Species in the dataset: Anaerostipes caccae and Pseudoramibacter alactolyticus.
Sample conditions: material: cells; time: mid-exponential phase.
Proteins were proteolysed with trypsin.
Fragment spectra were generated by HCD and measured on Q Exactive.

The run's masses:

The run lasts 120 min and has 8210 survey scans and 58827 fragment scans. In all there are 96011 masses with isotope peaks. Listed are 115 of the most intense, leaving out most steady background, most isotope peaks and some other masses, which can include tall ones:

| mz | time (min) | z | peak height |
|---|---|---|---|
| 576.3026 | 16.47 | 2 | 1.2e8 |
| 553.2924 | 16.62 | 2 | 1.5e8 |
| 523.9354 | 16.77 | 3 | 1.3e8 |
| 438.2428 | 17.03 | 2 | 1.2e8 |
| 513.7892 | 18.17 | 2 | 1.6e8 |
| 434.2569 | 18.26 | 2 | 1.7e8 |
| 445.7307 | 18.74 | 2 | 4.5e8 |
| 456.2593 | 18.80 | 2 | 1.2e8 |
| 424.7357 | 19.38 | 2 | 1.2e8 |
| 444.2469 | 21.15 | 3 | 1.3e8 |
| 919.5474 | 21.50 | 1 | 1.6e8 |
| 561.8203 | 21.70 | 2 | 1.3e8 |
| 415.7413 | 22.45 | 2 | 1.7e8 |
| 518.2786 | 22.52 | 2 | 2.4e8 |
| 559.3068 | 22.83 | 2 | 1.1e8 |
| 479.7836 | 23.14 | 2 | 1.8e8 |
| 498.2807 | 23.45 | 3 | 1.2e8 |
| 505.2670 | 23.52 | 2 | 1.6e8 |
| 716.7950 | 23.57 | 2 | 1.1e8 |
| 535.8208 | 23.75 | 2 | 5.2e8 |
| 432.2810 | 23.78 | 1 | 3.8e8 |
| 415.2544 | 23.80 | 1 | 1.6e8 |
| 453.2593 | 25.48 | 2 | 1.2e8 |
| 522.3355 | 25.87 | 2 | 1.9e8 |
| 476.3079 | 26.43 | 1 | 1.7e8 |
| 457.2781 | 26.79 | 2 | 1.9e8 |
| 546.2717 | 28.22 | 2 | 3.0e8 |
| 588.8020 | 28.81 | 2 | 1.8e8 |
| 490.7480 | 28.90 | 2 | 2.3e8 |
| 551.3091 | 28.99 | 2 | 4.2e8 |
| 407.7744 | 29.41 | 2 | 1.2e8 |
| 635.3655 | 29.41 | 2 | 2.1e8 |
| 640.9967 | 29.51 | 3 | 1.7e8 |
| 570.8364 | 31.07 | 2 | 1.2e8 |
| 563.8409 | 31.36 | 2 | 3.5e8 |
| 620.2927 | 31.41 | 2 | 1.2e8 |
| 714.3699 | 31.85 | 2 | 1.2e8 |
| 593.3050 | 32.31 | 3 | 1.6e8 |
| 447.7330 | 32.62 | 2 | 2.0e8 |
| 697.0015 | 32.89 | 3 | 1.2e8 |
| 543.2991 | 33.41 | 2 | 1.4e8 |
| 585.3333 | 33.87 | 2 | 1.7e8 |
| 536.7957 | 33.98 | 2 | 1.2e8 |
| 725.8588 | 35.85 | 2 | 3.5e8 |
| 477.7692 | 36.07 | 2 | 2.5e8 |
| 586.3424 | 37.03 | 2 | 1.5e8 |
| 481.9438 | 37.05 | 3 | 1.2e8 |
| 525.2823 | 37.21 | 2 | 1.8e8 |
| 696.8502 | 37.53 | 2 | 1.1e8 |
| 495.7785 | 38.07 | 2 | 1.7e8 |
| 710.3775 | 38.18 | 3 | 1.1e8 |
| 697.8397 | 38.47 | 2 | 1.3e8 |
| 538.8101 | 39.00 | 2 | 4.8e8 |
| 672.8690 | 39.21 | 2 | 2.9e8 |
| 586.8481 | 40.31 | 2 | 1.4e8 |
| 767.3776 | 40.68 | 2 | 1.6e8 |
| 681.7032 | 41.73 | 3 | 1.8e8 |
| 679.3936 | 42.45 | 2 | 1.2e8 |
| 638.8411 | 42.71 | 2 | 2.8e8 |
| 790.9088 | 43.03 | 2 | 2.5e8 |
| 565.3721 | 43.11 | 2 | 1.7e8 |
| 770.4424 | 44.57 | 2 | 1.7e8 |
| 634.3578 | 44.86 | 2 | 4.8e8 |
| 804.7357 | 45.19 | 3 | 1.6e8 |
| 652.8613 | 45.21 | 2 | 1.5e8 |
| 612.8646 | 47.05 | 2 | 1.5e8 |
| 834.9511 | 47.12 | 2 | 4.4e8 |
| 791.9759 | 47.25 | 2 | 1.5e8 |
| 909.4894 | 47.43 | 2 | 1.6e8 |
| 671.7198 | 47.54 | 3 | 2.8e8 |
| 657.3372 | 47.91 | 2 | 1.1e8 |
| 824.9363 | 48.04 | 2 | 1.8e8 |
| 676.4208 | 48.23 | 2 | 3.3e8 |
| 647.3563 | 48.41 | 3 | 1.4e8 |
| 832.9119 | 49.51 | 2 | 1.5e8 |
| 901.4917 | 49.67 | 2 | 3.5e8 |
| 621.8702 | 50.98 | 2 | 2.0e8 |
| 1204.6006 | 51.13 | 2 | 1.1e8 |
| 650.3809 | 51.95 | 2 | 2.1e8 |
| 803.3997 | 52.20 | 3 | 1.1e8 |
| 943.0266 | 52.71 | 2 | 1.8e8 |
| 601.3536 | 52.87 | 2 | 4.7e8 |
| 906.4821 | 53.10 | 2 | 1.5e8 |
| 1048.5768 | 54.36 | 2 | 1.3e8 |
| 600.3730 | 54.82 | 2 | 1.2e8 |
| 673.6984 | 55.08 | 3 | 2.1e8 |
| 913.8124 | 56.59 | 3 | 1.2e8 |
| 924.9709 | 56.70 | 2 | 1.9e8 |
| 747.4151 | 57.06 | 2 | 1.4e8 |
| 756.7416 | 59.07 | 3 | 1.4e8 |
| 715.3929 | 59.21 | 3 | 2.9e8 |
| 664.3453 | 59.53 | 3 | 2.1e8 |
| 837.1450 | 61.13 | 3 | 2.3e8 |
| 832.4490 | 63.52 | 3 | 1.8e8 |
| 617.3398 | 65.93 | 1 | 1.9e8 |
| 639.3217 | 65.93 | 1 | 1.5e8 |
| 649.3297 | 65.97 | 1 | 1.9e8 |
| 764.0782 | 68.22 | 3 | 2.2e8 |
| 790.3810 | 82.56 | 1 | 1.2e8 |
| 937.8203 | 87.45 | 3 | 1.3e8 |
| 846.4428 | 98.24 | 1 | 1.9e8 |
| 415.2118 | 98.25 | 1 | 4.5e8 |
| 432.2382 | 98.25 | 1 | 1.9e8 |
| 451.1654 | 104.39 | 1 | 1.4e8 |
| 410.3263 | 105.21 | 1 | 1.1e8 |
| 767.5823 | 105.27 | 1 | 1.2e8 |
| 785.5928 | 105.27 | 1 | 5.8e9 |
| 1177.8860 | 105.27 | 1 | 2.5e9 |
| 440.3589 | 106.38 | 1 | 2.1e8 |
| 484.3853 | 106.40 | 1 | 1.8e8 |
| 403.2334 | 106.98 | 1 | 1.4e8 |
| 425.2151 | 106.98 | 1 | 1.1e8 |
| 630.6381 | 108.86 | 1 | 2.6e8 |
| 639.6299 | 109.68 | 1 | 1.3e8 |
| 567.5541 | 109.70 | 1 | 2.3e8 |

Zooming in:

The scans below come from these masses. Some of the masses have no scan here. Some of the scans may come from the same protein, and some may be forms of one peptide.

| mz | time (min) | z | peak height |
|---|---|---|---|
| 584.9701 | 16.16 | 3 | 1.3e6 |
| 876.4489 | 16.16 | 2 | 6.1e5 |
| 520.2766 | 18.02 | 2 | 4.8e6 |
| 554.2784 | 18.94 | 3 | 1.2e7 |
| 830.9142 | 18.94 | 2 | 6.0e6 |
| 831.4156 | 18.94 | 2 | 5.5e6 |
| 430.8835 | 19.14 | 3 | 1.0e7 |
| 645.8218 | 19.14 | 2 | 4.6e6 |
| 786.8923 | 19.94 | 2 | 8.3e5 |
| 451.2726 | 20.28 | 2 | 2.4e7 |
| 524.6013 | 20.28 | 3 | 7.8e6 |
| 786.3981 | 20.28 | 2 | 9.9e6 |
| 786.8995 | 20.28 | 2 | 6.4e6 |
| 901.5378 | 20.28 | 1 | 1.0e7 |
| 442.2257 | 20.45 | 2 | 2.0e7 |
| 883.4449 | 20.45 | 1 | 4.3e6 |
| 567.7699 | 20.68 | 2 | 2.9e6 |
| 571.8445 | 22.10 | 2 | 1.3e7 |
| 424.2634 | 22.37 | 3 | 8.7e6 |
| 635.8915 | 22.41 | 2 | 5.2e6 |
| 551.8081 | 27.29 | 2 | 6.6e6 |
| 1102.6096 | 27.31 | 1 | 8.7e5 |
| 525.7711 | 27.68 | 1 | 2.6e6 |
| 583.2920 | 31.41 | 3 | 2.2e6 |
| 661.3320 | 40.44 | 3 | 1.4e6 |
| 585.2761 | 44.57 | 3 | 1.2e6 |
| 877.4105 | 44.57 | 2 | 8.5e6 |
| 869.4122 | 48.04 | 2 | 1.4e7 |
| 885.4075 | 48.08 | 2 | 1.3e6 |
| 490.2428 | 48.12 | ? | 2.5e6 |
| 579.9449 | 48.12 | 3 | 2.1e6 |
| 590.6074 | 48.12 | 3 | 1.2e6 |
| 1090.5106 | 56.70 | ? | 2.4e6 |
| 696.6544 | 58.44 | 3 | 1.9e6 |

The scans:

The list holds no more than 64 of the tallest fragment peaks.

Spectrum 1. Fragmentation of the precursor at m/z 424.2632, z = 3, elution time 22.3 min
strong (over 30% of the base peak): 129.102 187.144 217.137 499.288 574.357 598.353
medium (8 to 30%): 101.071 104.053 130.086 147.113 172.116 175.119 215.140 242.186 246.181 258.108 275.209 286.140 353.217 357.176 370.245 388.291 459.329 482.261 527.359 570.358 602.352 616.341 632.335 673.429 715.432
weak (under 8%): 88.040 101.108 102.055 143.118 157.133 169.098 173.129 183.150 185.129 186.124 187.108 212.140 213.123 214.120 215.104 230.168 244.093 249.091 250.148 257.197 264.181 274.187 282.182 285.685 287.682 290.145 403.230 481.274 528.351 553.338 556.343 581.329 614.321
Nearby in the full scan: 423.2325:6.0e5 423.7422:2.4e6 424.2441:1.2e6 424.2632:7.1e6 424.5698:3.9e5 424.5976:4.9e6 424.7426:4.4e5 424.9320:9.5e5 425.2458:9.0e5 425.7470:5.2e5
Call: KIQEVVDALKK
ID confidence: 99%
Protein: Oxidoreductase, NAD-binding domain protein (ANACAC_02141, B0MFP2, Anaerostipes caccae)
Annotated peaks:
88.040	immonium D
101.071	immonium Q
101.108	a1+
102.055	immonium E
129.102	y1-H2O+
130.086	y1-NH3+
147.113	y1+
230.168	y4++
242.186	b2+
250.148	b4++
257.197	y2-H2O+
275.209	y2+
286.140	int VDA
287.682	y5++
353.217	b3-NH3+
357.176	int QEV
370.245	b3+
388.291	y3+
459.329	y4+
481.274	b4-H2O+
482.261	b4-NH3+
499.288	b4+
556.343	y5-H2O+
570.358	a5+
574.357	y5+
581.329	b5-NH3+
598.353	b5+
673.429	y6+

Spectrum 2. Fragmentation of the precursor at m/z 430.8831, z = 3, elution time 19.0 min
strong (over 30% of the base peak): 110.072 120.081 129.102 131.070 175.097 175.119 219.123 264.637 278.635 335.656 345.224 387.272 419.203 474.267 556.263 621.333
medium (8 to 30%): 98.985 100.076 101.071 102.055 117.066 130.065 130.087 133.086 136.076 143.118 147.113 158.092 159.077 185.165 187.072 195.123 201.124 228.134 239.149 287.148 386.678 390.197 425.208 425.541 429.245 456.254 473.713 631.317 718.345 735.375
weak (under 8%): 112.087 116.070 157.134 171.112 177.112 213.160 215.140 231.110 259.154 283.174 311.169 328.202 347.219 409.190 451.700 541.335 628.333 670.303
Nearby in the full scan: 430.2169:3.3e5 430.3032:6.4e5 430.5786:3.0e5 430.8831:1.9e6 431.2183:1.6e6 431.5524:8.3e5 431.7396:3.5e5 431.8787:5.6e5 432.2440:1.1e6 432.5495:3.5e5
Call: RFDHNFEAVR
ID confidence: 99%
Protein: Oxidoreductase, NAD-binding domain protein (ANACAC_02141, B0MFP2, Anaerostipes caccae)
Annotated peaks:
102.055	immonium E
110.072	immonium H
112.087	immonium R-NH3
120.081	immonium F
143.118	int AV-CO
158.092	y1-NH3+
171.112	int AV
175.119	y1+
278.635	b4++
287.148	b2-NH3+
311.169	y5++
328.202	y3-NH3+
335.656	b5++
345.224	y3+
409.190	b6++
419.203	b3+
425.208	precursor-NH3+++
425.541	precursor-NH3+++ iso1
456.254	y4-H2O+
473.713	b7++
474.267	y4+
556.263	b4+
621.333	y5+
670.303	b5+
718.345	y6-NH3+
735.375	y6+

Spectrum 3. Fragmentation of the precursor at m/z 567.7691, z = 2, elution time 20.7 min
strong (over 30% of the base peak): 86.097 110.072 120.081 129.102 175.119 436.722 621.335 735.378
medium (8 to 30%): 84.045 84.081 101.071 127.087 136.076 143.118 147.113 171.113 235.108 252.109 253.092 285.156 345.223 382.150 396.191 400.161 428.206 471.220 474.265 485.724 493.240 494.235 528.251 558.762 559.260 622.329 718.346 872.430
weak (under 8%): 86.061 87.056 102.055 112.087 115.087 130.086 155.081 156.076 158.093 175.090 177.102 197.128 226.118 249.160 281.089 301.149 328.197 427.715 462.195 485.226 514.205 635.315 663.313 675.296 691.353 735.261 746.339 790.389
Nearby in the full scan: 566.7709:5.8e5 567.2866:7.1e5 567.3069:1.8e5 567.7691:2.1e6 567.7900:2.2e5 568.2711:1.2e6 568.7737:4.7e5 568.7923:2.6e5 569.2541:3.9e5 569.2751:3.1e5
Against scan 2, this peptide measures about 156.10 Da lighter. Shared peaks include that scan's y1+, y3+, y4+, y5+ and y6+. Moved by the same mass: that scan's b4+ to 400.161 (b3+ here), b5+ to 514.205 (b4+ here).
Call: FDHNFEAVR
ID confidence: 99%
Protein: Oxidoreductase, NAD-binding domain protein (ANACAC_02141, B0MFP2, Anaerostipes caccae)
Annotated peaks:
84.045	immonium E-H2O
87.056	immonium N
102.055	immonium E
110.072	immonium H
112.087	immonium R-NH3
120.081	immonium F
143.118	int AV-CO
158.093	y1-NH3+
171.113	int AV
175.119	y1+
235.108	a2+
252.109	int HN
253.092	int DH
328.197	y3-NH3+
345.223	y3+
382.150	b3-H2O+
400.161	b3+
427.715	y7-H2O++
428.206	y7-NH3++
436.722	y7++
462.195	int NFEA
474.265	y4+
485.226	y8-H2O++
485.724	y8-NH3++
494.235	y8++
514.205	b4+
558.762	precursor-H2O++
559.260	precursor-NH3++
621.335	y5+
718.346	y6-NH3+
735.378	y6+
872.430	y7+

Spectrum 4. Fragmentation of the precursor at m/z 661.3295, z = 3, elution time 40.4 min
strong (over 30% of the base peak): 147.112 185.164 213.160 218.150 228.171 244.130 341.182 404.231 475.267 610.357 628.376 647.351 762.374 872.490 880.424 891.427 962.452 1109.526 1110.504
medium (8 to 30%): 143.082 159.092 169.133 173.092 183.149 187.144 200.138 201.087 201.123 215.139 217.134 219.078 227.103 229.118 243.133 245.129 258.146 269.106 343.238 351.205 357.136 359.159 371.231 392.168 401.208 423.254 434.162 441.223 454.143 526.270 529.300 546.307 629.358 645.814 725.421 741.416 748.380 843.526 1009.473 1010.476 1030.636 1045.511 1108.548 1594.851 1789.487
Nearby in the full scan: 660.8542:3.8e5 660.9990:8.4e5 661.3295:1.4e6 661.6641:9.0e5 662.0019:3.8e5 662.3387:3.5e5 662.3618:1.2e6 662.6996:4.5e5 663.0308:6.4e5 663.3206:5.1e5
Call: VKTLADPFM(ox)AEDTAAWAK at M+1
ID confidence: 99%
Protein: Oxidoreductase, NAD-binding domain protein (ANACAC_02141, B0MFP2, Anaerostipes caccae)
Annotated peaks:
147.112	y1+
159.092	immonium W
200.138	y2-H2O+
201.123	y2-NH3+
218.150	y2+
228.171	b2+
244.130	int TAA
343.238	int KTL
359.159	int DTAA
404.231	y3+
475.267	y4+
546.307	y5+
610.357	b6-H2O+
628.376	b6+
647.351	y6+
725.421	b7+
762.374	y7+
872.490	b8+
891.427	y8+
962.452	y9+

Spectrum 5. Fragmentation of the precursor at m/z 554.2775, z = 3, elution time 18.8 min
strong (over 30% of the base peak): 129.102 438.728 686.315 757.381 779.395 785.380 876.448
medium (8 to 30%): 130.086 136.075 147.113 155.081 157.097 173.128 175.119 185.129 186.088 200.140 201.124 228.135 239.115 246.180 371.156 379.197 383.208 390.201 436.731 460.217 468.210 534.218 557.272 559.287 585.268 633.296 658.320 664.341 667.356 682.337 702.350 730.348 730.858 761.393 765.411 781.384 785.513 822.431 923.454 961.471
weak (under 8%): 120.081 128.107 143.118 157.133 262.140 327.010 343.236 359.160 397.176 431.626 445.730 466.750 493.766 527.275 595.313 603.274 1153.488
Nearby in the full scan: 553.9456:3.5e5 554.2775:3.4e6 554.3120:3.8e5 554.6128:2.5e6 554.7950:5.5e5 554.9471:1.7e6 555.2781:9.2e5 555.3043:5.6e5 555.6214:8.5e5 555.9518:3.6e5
Call: VTSRDPEPPSADYVK
ID confidence: 99%
Protein: Oxidoreductase, NAD-binding domain protein (ANACAC_02141, B0MFP2, Anaerostipes caccae)
Annotated peaks:
129.102	y1-H2O+
130.086	y1-NH3+
136.075	immonium Y
147.113	y1+
173.128	a2+
201.124	b2+
246.180	y2+
371.156	int PSAD
390.201	y7++
438.728	y8++
460.217	int TSRD
468.210	int PPSAD
534.218	int PSADY
559.287	b5+
595.313	y5+
682.337	y6+
730.858	y13++
757.381	a7+
761.393	y7-H2O+
779.395	y7+
781.384	y14++
785.380	b7+
876.448	y8+
961.471	b9-H2O+

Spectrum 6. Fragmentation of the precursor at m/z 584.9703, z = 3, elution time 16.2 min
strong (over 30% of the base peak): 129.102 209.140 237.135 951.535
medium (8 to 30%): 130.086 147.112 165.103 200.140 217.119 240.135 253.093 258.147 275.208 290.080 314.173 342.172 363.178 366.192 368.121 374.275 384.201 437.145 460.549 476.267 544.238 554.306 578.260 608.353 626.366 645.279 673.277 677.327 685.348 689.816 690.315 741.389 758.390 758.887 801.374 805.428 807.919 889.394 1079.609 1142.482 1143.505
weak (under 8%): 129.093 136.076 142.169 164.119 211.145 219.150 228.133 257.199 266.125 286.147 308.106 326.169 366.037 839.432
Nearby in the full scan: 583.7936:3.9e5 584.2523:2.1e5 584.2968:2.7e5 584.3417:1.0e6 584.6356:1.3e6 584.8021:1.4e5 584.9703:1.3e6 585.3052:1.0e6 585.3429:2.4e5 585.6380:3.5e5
Call: HVFC(cam)EKPIDHDVKK at M+1
ID confidence: 99%
Protein: Oxidoreductase, NAD-binding domain protein (ANACAC_02141, B0MFP2, Anaerostipes caccae)
Annotated peaks:
129.102	y1-H2O+
130.086	y1-NH3+
147.112	y1+
209.140	a2+
211.145	int PI
237.135	b2+
240.135	int EK-H2O
253.093	int DH
257.199	y2-H2O+
258.147	int EK
275.208	y2+
290.080	int C(cam)E
308.106	int FC(cam)
326.169	int PID
366.192	b3-H2O+
368.121	int DHD
374.275	y3+
384.201	b3+
476.267	y8++
544.238	b4+
578.260	int PIDHD
608.353	y5-H2O+
626.366	y5+
645.279	a5+
673.277	b5+
677.327	int PIDHDV
689.816	b11++
690.315	b11++ iso1
741.389	y6+
758.390	y12++
758.887	y12++ iso1
801.374	b6+
807.919	y13++
951.535	y8+
1079.609	y9+

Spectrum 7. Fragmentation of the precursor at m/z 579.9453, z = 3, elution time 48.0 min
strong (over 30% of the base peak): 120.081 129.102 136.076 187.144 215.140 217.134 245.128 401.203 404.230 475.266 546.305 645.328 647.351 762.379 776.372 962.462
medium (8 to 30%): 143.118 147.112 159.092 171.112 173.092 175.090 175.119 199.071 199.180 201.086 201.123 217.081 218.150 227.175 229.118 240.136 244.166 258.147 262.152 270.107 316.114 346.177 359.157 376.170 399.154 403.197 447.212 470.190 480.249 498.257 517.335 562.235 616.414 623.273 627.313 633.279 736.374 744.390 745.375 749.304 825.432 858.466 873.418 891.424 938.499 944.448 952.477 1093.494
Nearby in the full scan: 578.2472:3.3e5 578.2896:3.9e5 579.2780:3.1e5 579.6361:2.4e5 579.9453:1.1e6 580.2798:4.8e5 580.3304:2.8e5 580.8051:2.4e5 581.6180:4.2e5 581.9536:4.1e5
Call: TLADPFMAEDTAAWAK
ID confidence: 99%
Protein: Oxidoreductase, NAD-binding domain protein (ANACAC_02141, B0MFP2, Anaerostipes caccae)
Annotated peaks:
120.081	immonium F
129.102	y1-H2O+
147.112	y1+
159.092	immonium W
173.092	int TA
187.144	a2+
199.071	int DT-H2O
201.086	int AE
201.123	y2-NH3+
215.140	b2+
217.081	int DT
217.134	int PF-CO
218.150	y2+
245.128	int PF
316.114	int AED
359.157	int DTAA
376.170	int PFM
401.203	b4+
404.230	y3+
475.266	y4+
480.249	b5-H2O+
498.257	b5+
546.305	y5+
627.313	b6-H2O+
645.328	b6+
647.351	y6+
762.379	y7+
776.372	b7+
873.418	y8-H2O+
891.424	y8+
944.448	y9-H2O+
962.462	y9+
1093.494	y10+

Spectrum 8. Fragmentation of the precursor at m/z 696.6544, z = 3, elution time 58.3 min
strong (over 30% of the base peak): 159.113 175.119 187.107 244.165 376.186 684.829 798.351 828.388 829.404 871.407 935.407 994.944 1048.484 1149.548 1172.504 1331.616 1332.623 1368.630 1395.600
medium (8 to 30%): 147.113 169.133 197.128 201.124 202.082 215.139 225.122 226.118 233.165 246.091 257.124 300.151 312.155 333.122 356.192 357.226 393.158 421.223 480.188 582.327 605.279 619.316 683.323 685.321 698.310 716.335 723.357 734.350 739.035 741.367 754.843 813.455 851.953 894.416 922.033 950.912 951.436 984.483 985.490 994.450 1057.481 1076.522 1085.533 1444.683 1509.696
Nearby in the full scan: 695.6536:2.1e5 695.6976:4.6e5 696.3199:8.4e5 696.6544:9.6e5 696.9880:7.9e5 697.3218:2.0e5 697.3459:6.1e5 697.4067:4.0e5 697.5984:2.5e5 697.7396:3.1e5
Call: VSGGMFLDMTIHDFDM(ox)VR at M+1
ID confidence: 99%
Protein: Oxidoreductase, NAD-binding domain protein (ANACAC_02141, B0MFP2, Anaerostipes caccae)
Annotated peaks:
159.113	a2+
175.119	y1+
187.107	b2+
202.082	int SGG
226.118	b3-H2O+
246.091	int GGM
333.122	int SGGM
357.226	y3-CH4SO+
376.186	int FLD
393.158	int GGMF
421.223	y3+
619.316	y5-CH4SO+
683.323	y5+
698.310	y11++
734.350	y6-CH4SO+
754.843	y12++
798.351	y6+
828.388	y13++
871.407	y7-CH4SO+
935.407	y7+
950.912	y16++
994.450	y17++
994.944	y17++ iso1
1048.484	y8+
1085.533	y9-CH4SO+
1149.548	y9+
1395.600	y11+
1444.683	y12-CH4SO+

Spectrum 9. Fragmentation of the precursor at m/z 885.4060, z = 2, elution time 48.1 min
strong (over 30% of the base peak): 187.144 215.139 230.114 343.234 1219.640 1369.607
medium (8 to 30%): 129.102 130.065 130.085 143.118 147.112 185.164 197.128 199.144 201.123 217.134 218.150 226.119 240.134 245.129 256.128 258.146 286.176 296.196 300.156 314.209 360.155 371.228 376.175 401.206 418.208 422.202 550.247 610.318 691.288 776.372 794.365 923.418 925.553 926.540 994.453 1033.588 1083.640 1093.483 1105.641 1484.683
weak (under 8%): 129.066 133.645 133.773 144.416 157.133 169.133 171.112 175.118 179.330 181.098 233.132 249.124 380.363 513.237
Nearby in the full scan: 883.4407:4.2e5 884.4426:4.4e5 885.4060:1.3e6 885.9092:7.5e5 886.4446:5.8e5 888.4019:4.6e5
Against scan 7, the neutral mass is about 31.98 Da heavier. Recurring here: that scan's b2+, b4+, b7+, y1+ and y2+. Shifted by that mass: that scan's y7+ to 794.365, y8+ to 923.418, y9+ to 994.453.
Call: TLADPFMAEDTAAW(diox)AK
ID confidence: 85%
Protein: Oxidoreductase, NAD-binding domain protein (ANACAC_02141, B0MFP2, Anaerostipes caccae)
Annotated peaks:
129.102	y1-H2O+
130.085	y1-NH3+
147.112	y1+
187.144	a2+
197.128	b2-H2O+
201.123	y2-NH3+
215.139	b2+
218.150	y2+
286.176	b3+
300.156	int LAD
360.155	int DPF
401.206	b4+
418.208	y3-H2O+
776.372	b7+
794.365	y7+
923.418	y8+
994.453	y9+
1369.607	y12+

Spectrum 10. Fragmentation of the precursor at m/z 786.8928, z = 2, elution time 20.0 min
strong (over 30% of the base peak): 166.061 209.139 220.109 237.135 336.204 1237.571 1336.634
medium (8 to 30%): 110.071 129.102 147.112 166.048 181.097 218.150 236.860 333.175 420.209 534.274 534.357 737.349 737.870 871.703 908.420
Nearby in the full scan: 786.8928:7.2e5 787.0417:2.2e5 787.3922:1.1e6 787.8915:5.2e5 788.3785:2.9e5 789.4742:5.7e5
Call: VHVESIC(cam)TQVSN(deam)AK
ID confidence: 98%
Protein: Oxidoreductase, NAD-binding domain protein (ANACAC_02141, B0MFP2, Anaerostipes caccae)
Annotated peaks:
110.071	immonium H
129.102	y1-H2O+
147.112	y1+
209.139	a2+
218.150	y2+
237.135	b2+
333.175	y3+
336.204	b3+
420.209	y4+
534.274	b5-H2O+
737.349	y13++
908.420	y8+
1237.571	y11+
1336.634	y12+

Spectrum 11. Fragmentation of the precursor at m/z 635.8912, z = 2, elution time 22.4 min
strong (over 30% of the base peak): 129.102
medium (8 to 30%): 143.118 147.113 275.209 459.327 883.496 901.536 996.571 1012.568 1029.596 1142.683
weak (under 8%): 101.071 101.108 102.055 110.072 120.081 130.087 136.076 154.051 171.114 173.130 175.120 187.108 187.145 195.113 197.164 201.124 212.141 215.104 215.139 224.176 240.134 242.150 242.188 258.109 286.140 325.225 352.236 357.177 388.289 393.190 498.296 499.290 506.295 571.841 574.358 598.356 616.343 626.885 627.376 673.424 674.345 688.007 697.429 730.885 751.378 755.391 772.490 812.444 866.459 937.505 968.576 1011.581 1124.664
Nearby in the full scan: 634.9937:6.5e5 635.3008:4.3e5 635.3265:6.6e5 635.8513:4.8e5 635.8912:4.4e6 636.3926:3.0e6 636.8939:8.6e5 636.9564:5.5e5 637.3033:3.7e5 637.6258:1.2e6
Same neutral mass as scan 1, in a different charge state and at about the same time. Shared peaks include scan 1's b4+, b5+, y1+, y2+, y3+, y4+, y5+ and y6+.
Call: KIQEVVDALKK
ID confidence: 99%
Protein: Oxidoreductase, NAD-binding domain protein (ANACAC_02141, B0MFP2, Anaerostipes caccae)
Annotated peaks:
101.071	immonium Q
101.108	a1+
102.055	immonium E
129.102	y1-H2O+
130.087	y1-NH3+
147.113	y1+
187.108	int VD-CO
215.104	int VD
224.176	b2-H2O+
242.150	int IQ
242.188	b2+
258.109	int QE
275.209	y2+
286.140	int VDA
352.236	b3-H2O+
357.177	int QEV
388.289	y3+
459.327	y4+
499.290	b4+
506.295	y9-H2O++
571.841	y10++
574.358	y5+
598.356	b5+
626.885	precursor-H2O++
627.376	precursor-NH3++
673.424	y6+
697.429	b6+
772.490	y7+
812.444	b7+
866.459	b8-NH3+
883.496	b8+
901.536	y8+
968.576	a9+
996.571	b9+
1011.581	y9-H2O+
1012.568	y9-NH3+
1029.596	y9+
1124.664	b10+
1142.683	y10+

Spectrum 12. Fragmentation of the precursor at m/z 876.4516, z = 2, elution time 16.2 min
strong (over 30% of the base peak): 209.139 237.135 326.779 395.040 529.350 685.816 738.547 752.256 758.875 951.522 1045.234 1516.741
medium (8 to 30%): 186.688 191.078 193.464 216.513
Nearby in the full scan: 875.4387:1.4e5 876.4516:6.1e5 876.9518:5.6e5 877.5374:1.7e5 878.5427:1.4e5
Call: HVFC(cam)EKPIDHDVKK
ID confidence: 60%
Protein: Oxidoreductase, NAD-binding domain protein (ANACAC_02141, B0MFP2, Anaerostipes caccae), if the peptide is right
Annotated peaks:
209.139	a2+
237.135	b2+
951.522	y8+

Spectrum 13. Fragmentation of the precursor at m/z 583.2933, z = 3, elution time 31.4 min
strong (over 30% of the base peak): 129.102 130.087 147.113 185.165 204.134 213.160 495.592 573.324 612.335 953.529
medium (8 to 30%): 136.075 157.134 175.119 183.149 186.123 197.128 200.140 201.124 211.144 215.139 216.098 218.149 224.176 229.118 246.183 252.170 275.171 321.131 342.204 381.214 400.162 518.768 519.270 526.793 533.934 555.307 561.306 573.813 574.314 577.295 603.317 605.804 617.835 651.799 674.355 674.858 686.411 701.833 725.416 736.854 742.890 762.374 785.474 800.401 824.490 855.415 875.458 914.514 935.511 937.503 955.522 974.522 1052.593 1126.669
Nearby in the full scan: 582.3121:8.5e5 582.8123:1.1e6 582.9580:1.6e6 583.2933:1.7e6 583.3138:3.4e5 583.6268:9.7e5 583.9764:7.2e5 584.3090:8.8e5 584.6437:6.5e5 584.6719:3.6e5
Call: FDHNFEAVRDAVAAGK at M+1
ID confidence: 90%
Protein: Oxidoreductase, NAD-binding domain protein (ANACAC_02141, B0MFP2, Anaerostipes caccae)
Annotated peaks:
129.102	y1-H2O+
130.087	y1-NH3+
147.113	y1+
186.123	y2-H2O+
204.134	y2+
275.171	y3+
400.162	b3+
495.592	y14+++
533.934	y15+++
651.799	b11++
674.355	y13++
674.858	y13++ iso1
736.854	b13++
742.890	y14++
800.401	y15++

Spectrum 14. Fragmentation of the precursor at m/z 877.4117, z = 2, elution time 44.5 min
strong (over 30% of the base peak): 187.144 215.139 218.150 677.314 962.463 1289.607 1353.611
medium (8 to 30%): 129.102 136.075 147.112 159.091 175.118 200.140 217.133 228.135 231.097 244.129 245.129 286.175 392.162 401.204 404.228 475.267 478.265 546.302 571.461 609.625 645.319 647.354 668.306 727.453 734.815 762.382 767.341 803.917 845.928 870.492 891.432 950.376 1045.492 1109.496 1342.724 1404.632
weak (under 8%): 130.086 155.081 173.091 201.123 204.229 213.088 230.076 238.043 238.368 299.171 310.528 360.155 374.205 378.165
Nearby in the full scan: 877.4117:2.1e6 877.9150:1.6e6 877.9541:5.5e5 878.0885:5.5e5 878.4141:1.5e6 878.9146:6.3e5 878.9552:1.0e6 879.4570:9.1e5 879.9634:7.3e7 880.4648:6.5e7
Relative to scan 7, this peptide measures about 15.99 Da heavier. Recurring here: scan 7's y2+, y3+, y4+, y5+, y6+, y7+, y8+ and y9+. Shifted by that mass: that scan's y10+ to 1109.496.
Call: TLADPFM(ox)AEDTAAWAK
ID confidence: 99%
Protein: Oxidoreductase, NAD-binding domain protein (ANACAC_02141, B0MFP2, Anaerostipes caccae)
Annotated peaks:
129.102	y1-H2O+
130.086	y1-NH3+
147.112	y1+
155.081	int TA-H2O
159.091	immonium W
173.091	int TA
187.144	a2+
200.140	y2-H2O+
201.123	y2-NH3+
213.088	int DP
215.139	b2+
217.133	int PF-CO
218.150	y2+
244.129	int TAA
245.129	int PF
286.175	b3+
360.155	int DPF
392.162	int PFM(ox)
401.204	b4+
404.228	y3+
475.267	y4+
546.302	y5+
645.319	b6+
647.354	y6+
668.306	y12-H2O++
677.314	y12++
734.815	y13++
762.382	y7+
891.432	y8+
962.463	y9+
1045.492	y10-CH4SO+
1109.496	y10+
1353.611	y12+

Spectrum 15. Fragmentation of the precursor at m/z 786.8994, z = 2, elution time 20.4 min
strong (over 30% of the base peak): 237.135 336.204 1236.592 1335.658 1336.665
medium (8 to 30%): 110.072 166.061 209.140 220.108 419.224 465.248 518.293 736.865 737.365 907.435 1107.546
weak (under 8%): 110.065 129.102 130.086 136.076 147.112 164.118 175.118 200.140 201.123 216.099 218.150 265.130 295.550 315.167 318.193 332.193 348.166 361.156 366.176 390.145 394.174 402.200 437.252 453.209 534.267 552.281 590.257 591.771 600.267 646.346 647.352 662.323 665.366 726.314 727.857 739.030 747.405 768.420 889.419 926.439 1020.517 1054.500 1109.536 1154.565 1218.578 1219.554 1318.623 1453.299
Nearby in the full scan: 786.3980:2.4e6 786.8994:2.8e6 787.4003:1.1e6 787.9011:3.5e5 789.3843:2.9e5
Call: VHVESIC(cam)TQVSNAK at M+1
ID confidence: 99%
Protein: Oxidoreductase, NAD-binding domain protein (ANACAC_02141, B0MFP2, Anaerostipes caccae)
Annotated peaks:
110.072	immonium H
129.102	y1-H2O+
130.086	y1-NH3+
147.112	y1+
200.140	y2-H2O+
201.123	y2-NH3+
209.140	a2+
218.150	y2+
237.135	b2+
315.167	y3-NH3+
318.193	b3-H2O+
332.193	y3+
336.204	b3+
348.166	int HVE-H2O
361.156	int SIC(cam)
366.176	int HVE
390.145	int C(cam)TQ
402.200	y4-NH3+
419.224	y4+
437.252	a4+
453.209	int HVES
465.248	b4+
518.293	y5+
534.267	b5-H2O+
552.281	b5+
646.346	y6+
647.352	b6-H2O+
665.366	b6+
727.857	y13-H2O++
736.865	y13++
737.365	y13++ iso1
747.405	y7+
889.419	y8-H2O+
907.435	y8+
926.439	b8+
1020.517	y9+
1054.500	b9+
1107.546	y10+
1218.578	y11-H2O+
1219.554	y11-NH3+
1236.592	y11+
1318.623	y12-NH3+
1335.658	y12+
1336.665	y12+ iso1

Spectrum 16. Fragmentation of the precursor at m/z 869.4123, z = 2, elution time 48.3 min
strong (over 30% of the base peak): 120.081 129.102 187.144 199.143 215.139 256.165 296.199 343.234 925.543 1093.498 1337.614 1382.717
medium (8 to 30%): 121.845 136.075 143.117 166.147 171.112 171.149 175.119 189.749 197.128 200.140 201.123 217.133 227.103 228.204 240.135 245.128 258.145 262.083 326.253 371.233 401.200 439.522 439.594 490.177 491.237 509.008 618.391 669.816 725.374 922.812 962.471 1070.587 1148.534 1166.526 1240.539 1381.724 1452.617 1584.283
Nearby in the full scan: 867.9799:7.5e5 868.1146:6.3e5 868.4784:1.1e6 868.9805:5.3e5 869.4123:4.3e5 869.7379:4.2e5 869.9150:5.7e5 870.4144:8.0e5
The same neutral mass as scan 7, at another charge and at about the same time. Shared peaks include that scan's b2+, b4+, y9+ and y10+.
Call: TLADPFMAEDTAAWAK
ID confidence: 90%
Protein: Oxidoreductase, NAD-binding domain protein (ANACAC_02141, B0MFP2, Anaerostipes caccae)
Annotated peaks:
120.081	immonium F
129.102	y1-H2O+
187.144	a2+
197.128	b2-H2O+
200.140	y2-H2O+
201.123	y2-NH3+
215.139	b2+
401.200	b4+
962.471	y9+
1093.498	y10+
1337.614	y12+

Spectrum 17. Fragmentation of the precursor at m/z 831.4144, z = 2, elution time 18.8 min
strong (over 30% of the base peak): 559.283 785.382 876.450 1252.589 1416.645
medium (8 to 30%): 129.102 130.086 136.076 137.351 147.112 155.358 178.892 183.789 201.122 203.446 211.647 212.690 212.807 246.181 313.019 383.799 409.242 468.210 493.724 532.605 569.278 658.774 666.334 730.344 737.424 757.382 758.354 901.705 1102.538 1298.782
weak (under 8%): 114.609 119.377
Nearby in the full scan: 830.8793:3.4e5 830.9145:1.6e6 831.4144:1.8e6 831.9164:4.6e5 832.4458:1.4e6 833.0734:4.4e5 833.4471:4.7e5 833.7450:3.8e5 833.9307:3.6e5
Call: VTSRDPEPPSADYVK at M+1
ID confidence: 99%
Protein: Oxidoreductase, NAD-binding domain protein (ANACAC_02141, B0MFP2, Anaerostipes caccae)
Annotated peaks:
129.102	y1-H2O+
130.086	y1-NH3+
136.076	immonium Y
147.112	y1+
201.122	b2+
246.181	y2+
409.242	y3+
468.210	int PPSAD
559.283	b5+
569.278	b11++
757.382	a7+
785.382	b7+
876.450	y8+
1102.538	y10+
1252.589	b12+

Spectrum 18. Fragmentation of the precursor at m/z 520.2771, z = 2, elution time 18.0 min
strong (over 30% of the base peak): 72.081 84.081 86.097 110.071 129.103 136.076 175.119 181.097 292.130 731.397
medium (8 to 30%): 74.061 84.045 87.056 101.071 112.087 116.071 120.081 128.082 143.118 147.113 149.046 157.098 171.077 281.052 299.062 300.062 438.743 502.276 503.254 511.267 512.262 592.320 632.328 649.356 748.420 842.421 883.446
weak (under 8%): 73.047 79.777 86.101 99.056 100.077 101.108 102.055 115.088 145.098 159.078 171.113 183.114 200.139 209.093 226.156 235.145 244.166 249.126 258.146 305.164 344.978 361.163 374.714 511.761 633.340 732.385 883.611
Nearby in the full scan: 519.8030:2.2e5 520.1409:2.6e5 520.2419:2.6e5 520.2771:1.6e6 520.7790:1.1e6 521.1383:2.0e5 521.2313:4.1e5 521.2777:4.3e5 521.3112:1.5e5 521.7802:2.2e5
Call: YQVGFNRR
ID confidence: 80%
Protein: Oxidoreductase, NAD-binding domain protein (ANACAC_02141, B0MFP2, Anaerostipes caccae), if the peptide is right
Annotated peaks:
72.081	immonium V
84.045	immonium Q-NH3
87.056	immonium N
101.071	immonium Q
112.087	immonium R-NH3
120.081	immonium F
136.076	immonium Y
175.119	y1+
292.130	b2+
374.714	y6++
438.743	y7++
511.267	precursor-H2O++
511.761	precursor-NH3++
512.262	precursor-NH3++ iso1
632.328	y5-NH3+
649.356	y5+
731.397	y6-NH3+
748.420	y6+

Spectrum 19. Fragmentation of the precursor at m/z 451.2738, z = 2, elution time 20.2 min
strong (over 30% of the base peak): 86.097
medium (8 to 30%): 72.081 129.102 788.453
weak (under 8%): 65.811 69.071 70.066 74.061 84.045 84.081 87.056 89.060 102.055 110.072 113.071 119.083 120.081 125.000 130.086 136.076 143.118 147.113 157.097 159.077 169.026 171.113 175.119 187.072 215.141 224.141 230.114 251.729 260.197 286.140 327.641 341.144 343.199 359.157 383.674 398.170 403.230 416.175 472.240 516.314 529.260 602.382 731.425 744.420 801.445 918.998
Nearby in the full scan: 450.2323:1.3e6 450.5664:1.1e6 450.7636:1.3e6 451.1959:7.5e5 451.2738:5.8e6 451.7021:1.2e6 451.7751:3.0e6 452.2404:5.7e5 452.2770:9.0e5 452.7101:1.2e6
Call: IGETQIIK
ID confidence: 99%
Protein: Oxidoreductase, NAD-binding domain protein (ANACAC_02141, B0MFP2, Anaerostipes caccae)
Annotated peaks:
74.061	immonium T
84.045	immonium E-H2O
84.081	immonium K-NH3
86.097	immonium L/I
102.055	immonium E
129.102	y1-H2O+
130.086	y1-NH3+
143.118	a2+
147.113	y1+
159.077	int GE-CO
171.113	b2+
187.072	int GE
230.114	int TQ
260.197	y2+
341.144	int ETQ-H2O
343.199	int TQI
359.157	int ETQ
416.175	int GETQ
472.240	int ETQI
529.260	b5+
602.382	y5+
731.425	y6+
788.453	y7+

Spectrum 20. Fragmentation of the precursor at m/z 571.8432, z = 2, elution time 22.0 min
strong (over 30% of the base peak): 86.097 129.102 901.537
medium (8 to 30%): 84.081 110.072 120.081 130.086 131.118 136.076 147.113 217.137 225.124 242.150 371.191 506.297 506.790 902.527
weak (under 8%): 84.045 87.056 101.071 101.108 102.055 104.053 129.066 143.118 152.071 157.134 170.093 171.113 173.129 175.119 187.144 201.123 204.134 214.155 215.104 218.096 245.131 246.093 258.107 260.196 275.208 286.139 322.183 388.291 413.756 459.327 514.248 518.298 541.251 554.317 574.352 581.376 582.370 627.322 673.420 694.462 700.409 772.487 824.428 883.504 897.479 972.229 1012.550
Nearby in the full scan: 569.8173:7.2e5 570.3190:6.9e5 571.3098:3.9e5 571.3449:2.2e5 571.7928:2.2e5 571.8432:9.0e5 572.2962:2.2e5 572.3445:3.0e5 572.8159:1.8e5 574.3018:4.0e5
Relative to scan 1, the neutral mass is about 128.10 Da lighter. Shared peaks include scan 1's y1+, y2+, y3+, y4+, y5+ and y6+. Moved by the same mass: that scan's b3+ to 242.150 (b2+ here), b4+ to 371.191 (b3+ here).
Call: IQEVVDALKK
ID confidence: 99%
Protein: Oxidoreductase, NAD-binding domain protein (ANACAC_02141, B0MFP2, Anaerostipes caccae)
Annotated peaks:
84.045	immonium E-H2O
84.081	immonium K-NH3
86.097	immonium L/I
101.071	immonium Q
101.108	immonium K
102.055	immonium E
129.102	y1-H2O+
130.086	y1-NH3+
147.113	y1+
214.155	a2+
225.124	b2-NH3+
242.150	b2+
258.107	int QE
275.208	y2+
286.139	int VDA
371.191	b3+
388.291	y3+
459.327	y4+
506.297	y9-H2O++
506.790	y9-NH3++
574.352	y5+
673.420	y6+
772.487	y7+
901.537	y8+
1012.550	y9-NH3+

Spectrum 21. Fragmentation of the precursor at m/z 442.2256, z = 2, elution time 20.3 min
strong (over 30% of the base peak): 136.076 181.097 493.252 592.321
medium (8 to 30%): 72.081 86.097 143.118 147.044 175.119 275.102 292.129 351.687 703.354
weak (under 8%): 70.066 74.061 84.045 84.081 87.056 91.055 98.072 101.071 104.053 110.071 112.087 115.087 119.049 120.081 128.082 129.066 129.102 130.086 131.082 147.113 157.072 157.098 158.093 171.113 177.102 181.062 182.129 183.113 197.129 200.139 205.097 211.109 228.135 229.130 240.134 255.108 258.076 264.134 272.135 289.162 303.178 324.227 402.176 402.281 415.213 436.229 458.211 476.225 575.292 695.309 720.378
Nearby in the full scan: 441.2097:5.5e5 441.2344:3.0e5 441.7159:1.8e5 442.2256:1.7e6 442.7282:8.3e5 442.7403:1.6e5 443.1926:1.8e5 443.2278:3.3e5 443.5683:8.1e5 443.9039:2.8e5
Call: YQVGFNR
ID confidence: 99%
Protein: Oxidoreductase, NAD-binding domain protein (ANACAC_02141, B0MFP2, Anaerostipes caccae)
Annotated peaks:
72.081	immonium V
84.045	immonium Q-NH3
87.056	immonium N
101.071	immonium Q
112.087	immonium R-NH3
120.081	immonium F
129.102	int VG-CO
136.076	immonium Y
157.098	int VG
158.093	y1-NH3+
175.119	y1+
177.102	int GF-CO
200.139	int QV-CO
205.097	int GF
228.135	int QV
264.134	a2+
272.135	y2-NH3+
275.102	b2-NH3+
289.162	y2+
292.129	b2+
436.229	y3+
476.225	y4-NH3+
493.252	y4+
575.292	y5-NH3+
592.321	y5+
703.354	y6-NH3+
720.378	y6+

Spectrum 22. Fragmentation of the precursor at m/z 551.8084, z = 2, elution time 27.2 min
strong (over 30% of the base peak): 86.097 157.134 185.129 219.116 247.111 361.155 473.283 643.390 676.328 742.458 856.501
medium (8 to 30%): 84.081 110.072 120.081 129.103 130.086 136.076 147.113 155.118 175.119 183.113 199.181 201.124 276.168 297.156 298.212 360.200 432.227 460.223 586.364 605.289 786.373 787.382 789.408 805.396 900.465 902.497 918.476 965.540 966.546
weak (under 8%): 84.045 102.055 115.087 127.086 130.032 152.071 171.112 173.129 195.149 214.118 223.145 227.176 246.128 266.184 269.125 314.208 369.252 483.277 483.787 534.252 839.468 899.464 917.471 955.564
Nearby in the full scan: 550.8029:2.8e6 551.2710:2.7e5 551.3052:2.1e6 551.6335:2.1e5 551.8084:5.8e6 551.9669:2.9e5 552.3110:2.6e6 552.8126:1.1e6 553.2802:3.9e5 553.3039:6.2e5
Call: M(ox)VNVGIIGAGR
ID confidence: 99%
Protein: Oxidoreductase, NAD-binding domain protein (ANACAC_02141, B0MFP2, Anaerostipes caccae)
Annotated peaks:
86.097	immonium L/I
171.112	int GI
175.119	y1+
183.113	b2-CH4SO+
199.181	int II-CO
214.118	int VN
219.116	a2+
227.176	int II
247.111	b2+
297.156	b3-CH4SO+
360.200	y4+
361.155	b3+
432.227	a4+
460.223	b4+
473.283	y5+
586.364	y6+
643.390	y7+
742.458	y8+
839.468	y9-NH3+
856.501	y9+
955.564	y10+

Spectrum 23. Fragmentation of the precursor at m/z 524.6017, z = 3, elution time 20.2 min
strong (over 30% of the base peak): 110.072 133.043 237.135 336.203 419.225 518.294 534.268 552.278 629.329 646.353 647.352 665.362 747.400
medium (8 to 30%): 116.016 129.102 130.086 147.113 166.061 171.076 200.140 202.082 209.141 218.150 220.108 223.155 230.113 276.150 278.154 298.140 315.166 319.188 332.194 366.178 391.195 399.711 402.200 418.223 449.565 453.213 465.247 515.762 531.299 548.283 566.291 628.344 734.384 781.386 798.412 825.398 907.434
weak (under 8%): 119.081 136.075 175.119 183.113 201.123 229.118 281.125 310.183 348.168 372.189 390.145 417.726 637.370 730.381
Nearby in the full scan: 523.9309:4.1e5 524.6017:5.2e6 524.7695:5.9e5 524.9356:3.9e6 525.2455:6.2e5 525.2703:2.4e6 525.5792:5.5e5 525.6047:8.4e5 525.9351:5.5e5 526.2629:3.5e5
Compared with scan 10, this peptide measures about 0.99 Da lighter. Shared peaks include scan 10's b2+, b3+, y1+ and y2+. Shifted by that mass: that scan's y3+ to 332.194, y4+ to 419.225, y8+ to 907.434.
Call: VHVESIC(cam)TQVSNAK
ID confidence: 99%
Protein: Oxidoreductase, NAD-binding domain protein (ANACAC_02141, B0MFP2, Anaerostipes caccae)
Annotated peaks:
110.072	immonium H
129.102	y1-H2O+
130.086	y1-NH3+
133.043	immonium C(cam)
147.113	y1+
200.140	y2-H2O+
201.123	y2-NH3+
202.082	int SN
209.141	a2+
218.150	y2+
229.118	int VE
230.113	int TQ
237.135	b2+
315.166	y3-NH3+
332.194	y3+
336.203	b3+
348.168	int HVE-H2O
366.178	int HVE
372.189	int VSNA
390.145	int C(cam)TQ
402.200	y4-NH3+
419.225	y4+
453.213	int HVES
465.247	b4+
518.294	y5+
534.268	b5-H2O+
552.278	b5+
628.344	y6-H2O+
629.329	y6-NH3+
637.370	a6+
646.353	y6+
647.352	b6-H2O+
665.362	b6+
730.381	y7-NH3+
747.400	y7+
825.398	b7+
907.434	y8+

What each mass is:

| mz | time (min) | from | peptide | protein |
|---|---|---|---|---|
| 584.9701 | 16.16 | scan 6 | HVFC(cam)EKPIDHDVKK at M+1 | Oxidoreductase, NAD-binding domain protein (B0MFP2) |
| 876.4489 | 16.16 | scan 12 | HVFC(cam)EKPIDHDVKK (uncertain) | Oxidoreductase, NAD-binding domain protein (B0MFP2), if the peptide is right |
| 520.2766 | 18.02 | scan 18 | YQVGFNRR (uncertain) | Oxidoreductase, NAD-binding domain protein (B0MFP2), if the peptide is right |
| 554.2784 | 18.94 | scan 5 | VTSRDPEPPSADYVK | Oxidoreductase, NAD-binding domain protein (B0MFP2) |
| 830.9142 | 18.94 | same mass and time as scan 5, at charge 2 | VTSRDPEPPSADYVK | Oxidoreductase, NAD-binding domain protein (B0MFP2) |
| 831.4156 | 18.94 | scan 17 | VTSRDPEPPSADYVK at M+1 | Oxidoreductase, NAD-binding domain protein (B0MFP2) |
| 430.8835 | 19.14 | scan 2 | RFDHNFEAVR | Oxidoreductase, NAD-binding domain protein (B0MFP2) |
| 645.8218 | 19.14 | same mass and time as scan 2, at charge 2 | RFDHNFEAVR | Oxidoreductase, NAD-binding domain protein (B0MFP2) |
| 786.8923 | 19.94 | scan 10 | VHVESIC(cam)TQVSN(deam)AK | Oxidoreductase, NAD-binding domain protein (B0MFP2) |
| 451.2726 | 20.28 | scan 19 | IGETQIIK | Oxidoreductase, NAD-binding domain protein (B0MFP2) |
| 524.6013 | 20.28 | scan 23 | VHVESIC(cam)TQVSNAK | Oxidoreductase, NAD-binding domain protein (B0MFP2) |
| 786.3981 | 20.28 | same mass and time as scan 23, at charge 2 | VHVESIC(cam)TQVSNAK | Oxidoreductase, NAD-binding domain protein (B0MFP2) |
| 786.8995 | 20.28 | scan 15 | VHVESIC(cam)TQVSNAK at M+1 | Oxidoreductase, NAD-binding domain protein (B0MFP2) |
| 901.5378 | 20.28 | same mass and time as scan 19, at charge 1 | IGETQIIK | Oxidoreductase, NAD-binding domain protein (B0MFP2) |
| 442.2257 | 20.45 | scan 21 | YQVGFNR | Oxidoreductase, NAD-binding domain protein (B0MFP2) |
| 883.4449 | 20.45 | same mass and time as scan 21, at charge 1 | YQVGFNR | Oxidoreductase, NAD-binding domain protein (B0MFP2) |
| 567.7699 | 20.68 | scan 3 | FDHNFEAVR | Oxidoreductase, NAD-binding domain protein (B0MFP2) |
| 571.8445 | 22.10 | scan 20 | IQEVVDALKK | Oxidoreductase, NAD-binding domain protein (B0MFP2) |
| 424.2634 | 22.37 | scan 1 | KIQEVVDALKK | Oxidoreductase, NAD-binding domain protein (B0MFP2) |
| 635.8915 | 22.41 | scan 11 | KIQEVVDALKK | Oxidoreductase, NAD-binding domain protein (B0MFP2) |
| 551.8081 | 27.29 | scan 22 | M(ox)VNVGIIGAGR | Oxidoreductase, NAD-binding domain protein (B0MFP2) |
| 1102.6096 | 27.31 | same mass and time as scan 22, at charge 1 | M(ox)VNVGIIGAGR | Oxidoreductase, NAD-binding domain protein (B0MFP2) |
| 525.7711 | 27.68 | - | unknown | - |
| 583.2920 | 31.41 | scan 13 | FDHNFEAVRDAVAAGK at M+1 | Oxidoreductase, NAD-binding domain protein (B0MFP2) |
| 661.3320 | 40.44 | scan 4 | VKTLADPFM(ox)AEDTAAWAK at M+1 | Oxidoreductase, NAD-binding domain protein (B0MFP2) |
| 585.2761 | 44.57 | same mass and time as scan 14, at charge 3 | TLADPFM(ox)AEDTAAWAK | Oxidoreductase, NAD-binding domain protein (B0MFP2) |
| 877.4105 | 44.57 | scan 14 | TLADPFM(ox)AEDTAAWAK | Oxidoreductase, NAD-binding domain protein (B0MFP2) |
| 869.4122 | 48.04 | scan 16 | TLADPFMAEDTAAWAK | Oxidoreductase, NAD-binding domain protein (B0MFP2) |
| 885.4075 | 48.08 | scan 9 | TLADPFMAEDTAAW(diox)AK | Oxidoreductase, NAD-binding domain protein (B0MFP2) |
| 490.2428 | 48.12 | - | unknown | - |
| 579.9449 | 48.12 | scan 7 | TLADPFMAEDTAAWAK | Oxidoreductase, NAD-binding domain protein (B0MFP2) |
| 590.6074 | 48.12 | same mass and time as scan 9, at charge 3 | TLADPFMAEDTAAW(diox)AK | Oxidoreductase, NAD-binding domain protein (B0MFP2) |
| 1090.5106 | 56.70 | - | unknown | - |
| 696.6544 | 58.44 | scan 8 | VSGGMFLDMTIHDFDM(ox)VR at M+1 | Oxidoreductase, NAD-binding domain protein (B0MFP2) |

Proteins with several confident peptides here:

- Scans 1, 2, 3, 4, 5, 6, 7, 8, 9, 10, 11, 13, 14, 15, 16, 17, 19, 20, 21, 22 and 23: 14 peptides of Oxidoreductase, NAD-binding domain protein (ANACAC_02141, B0MFP2, Anaerostipes caccae). These scans cover residues 1-11, 15-46, 91-114 and 119-183 of its 337 residues. Scans 12 and 18 may belong here too.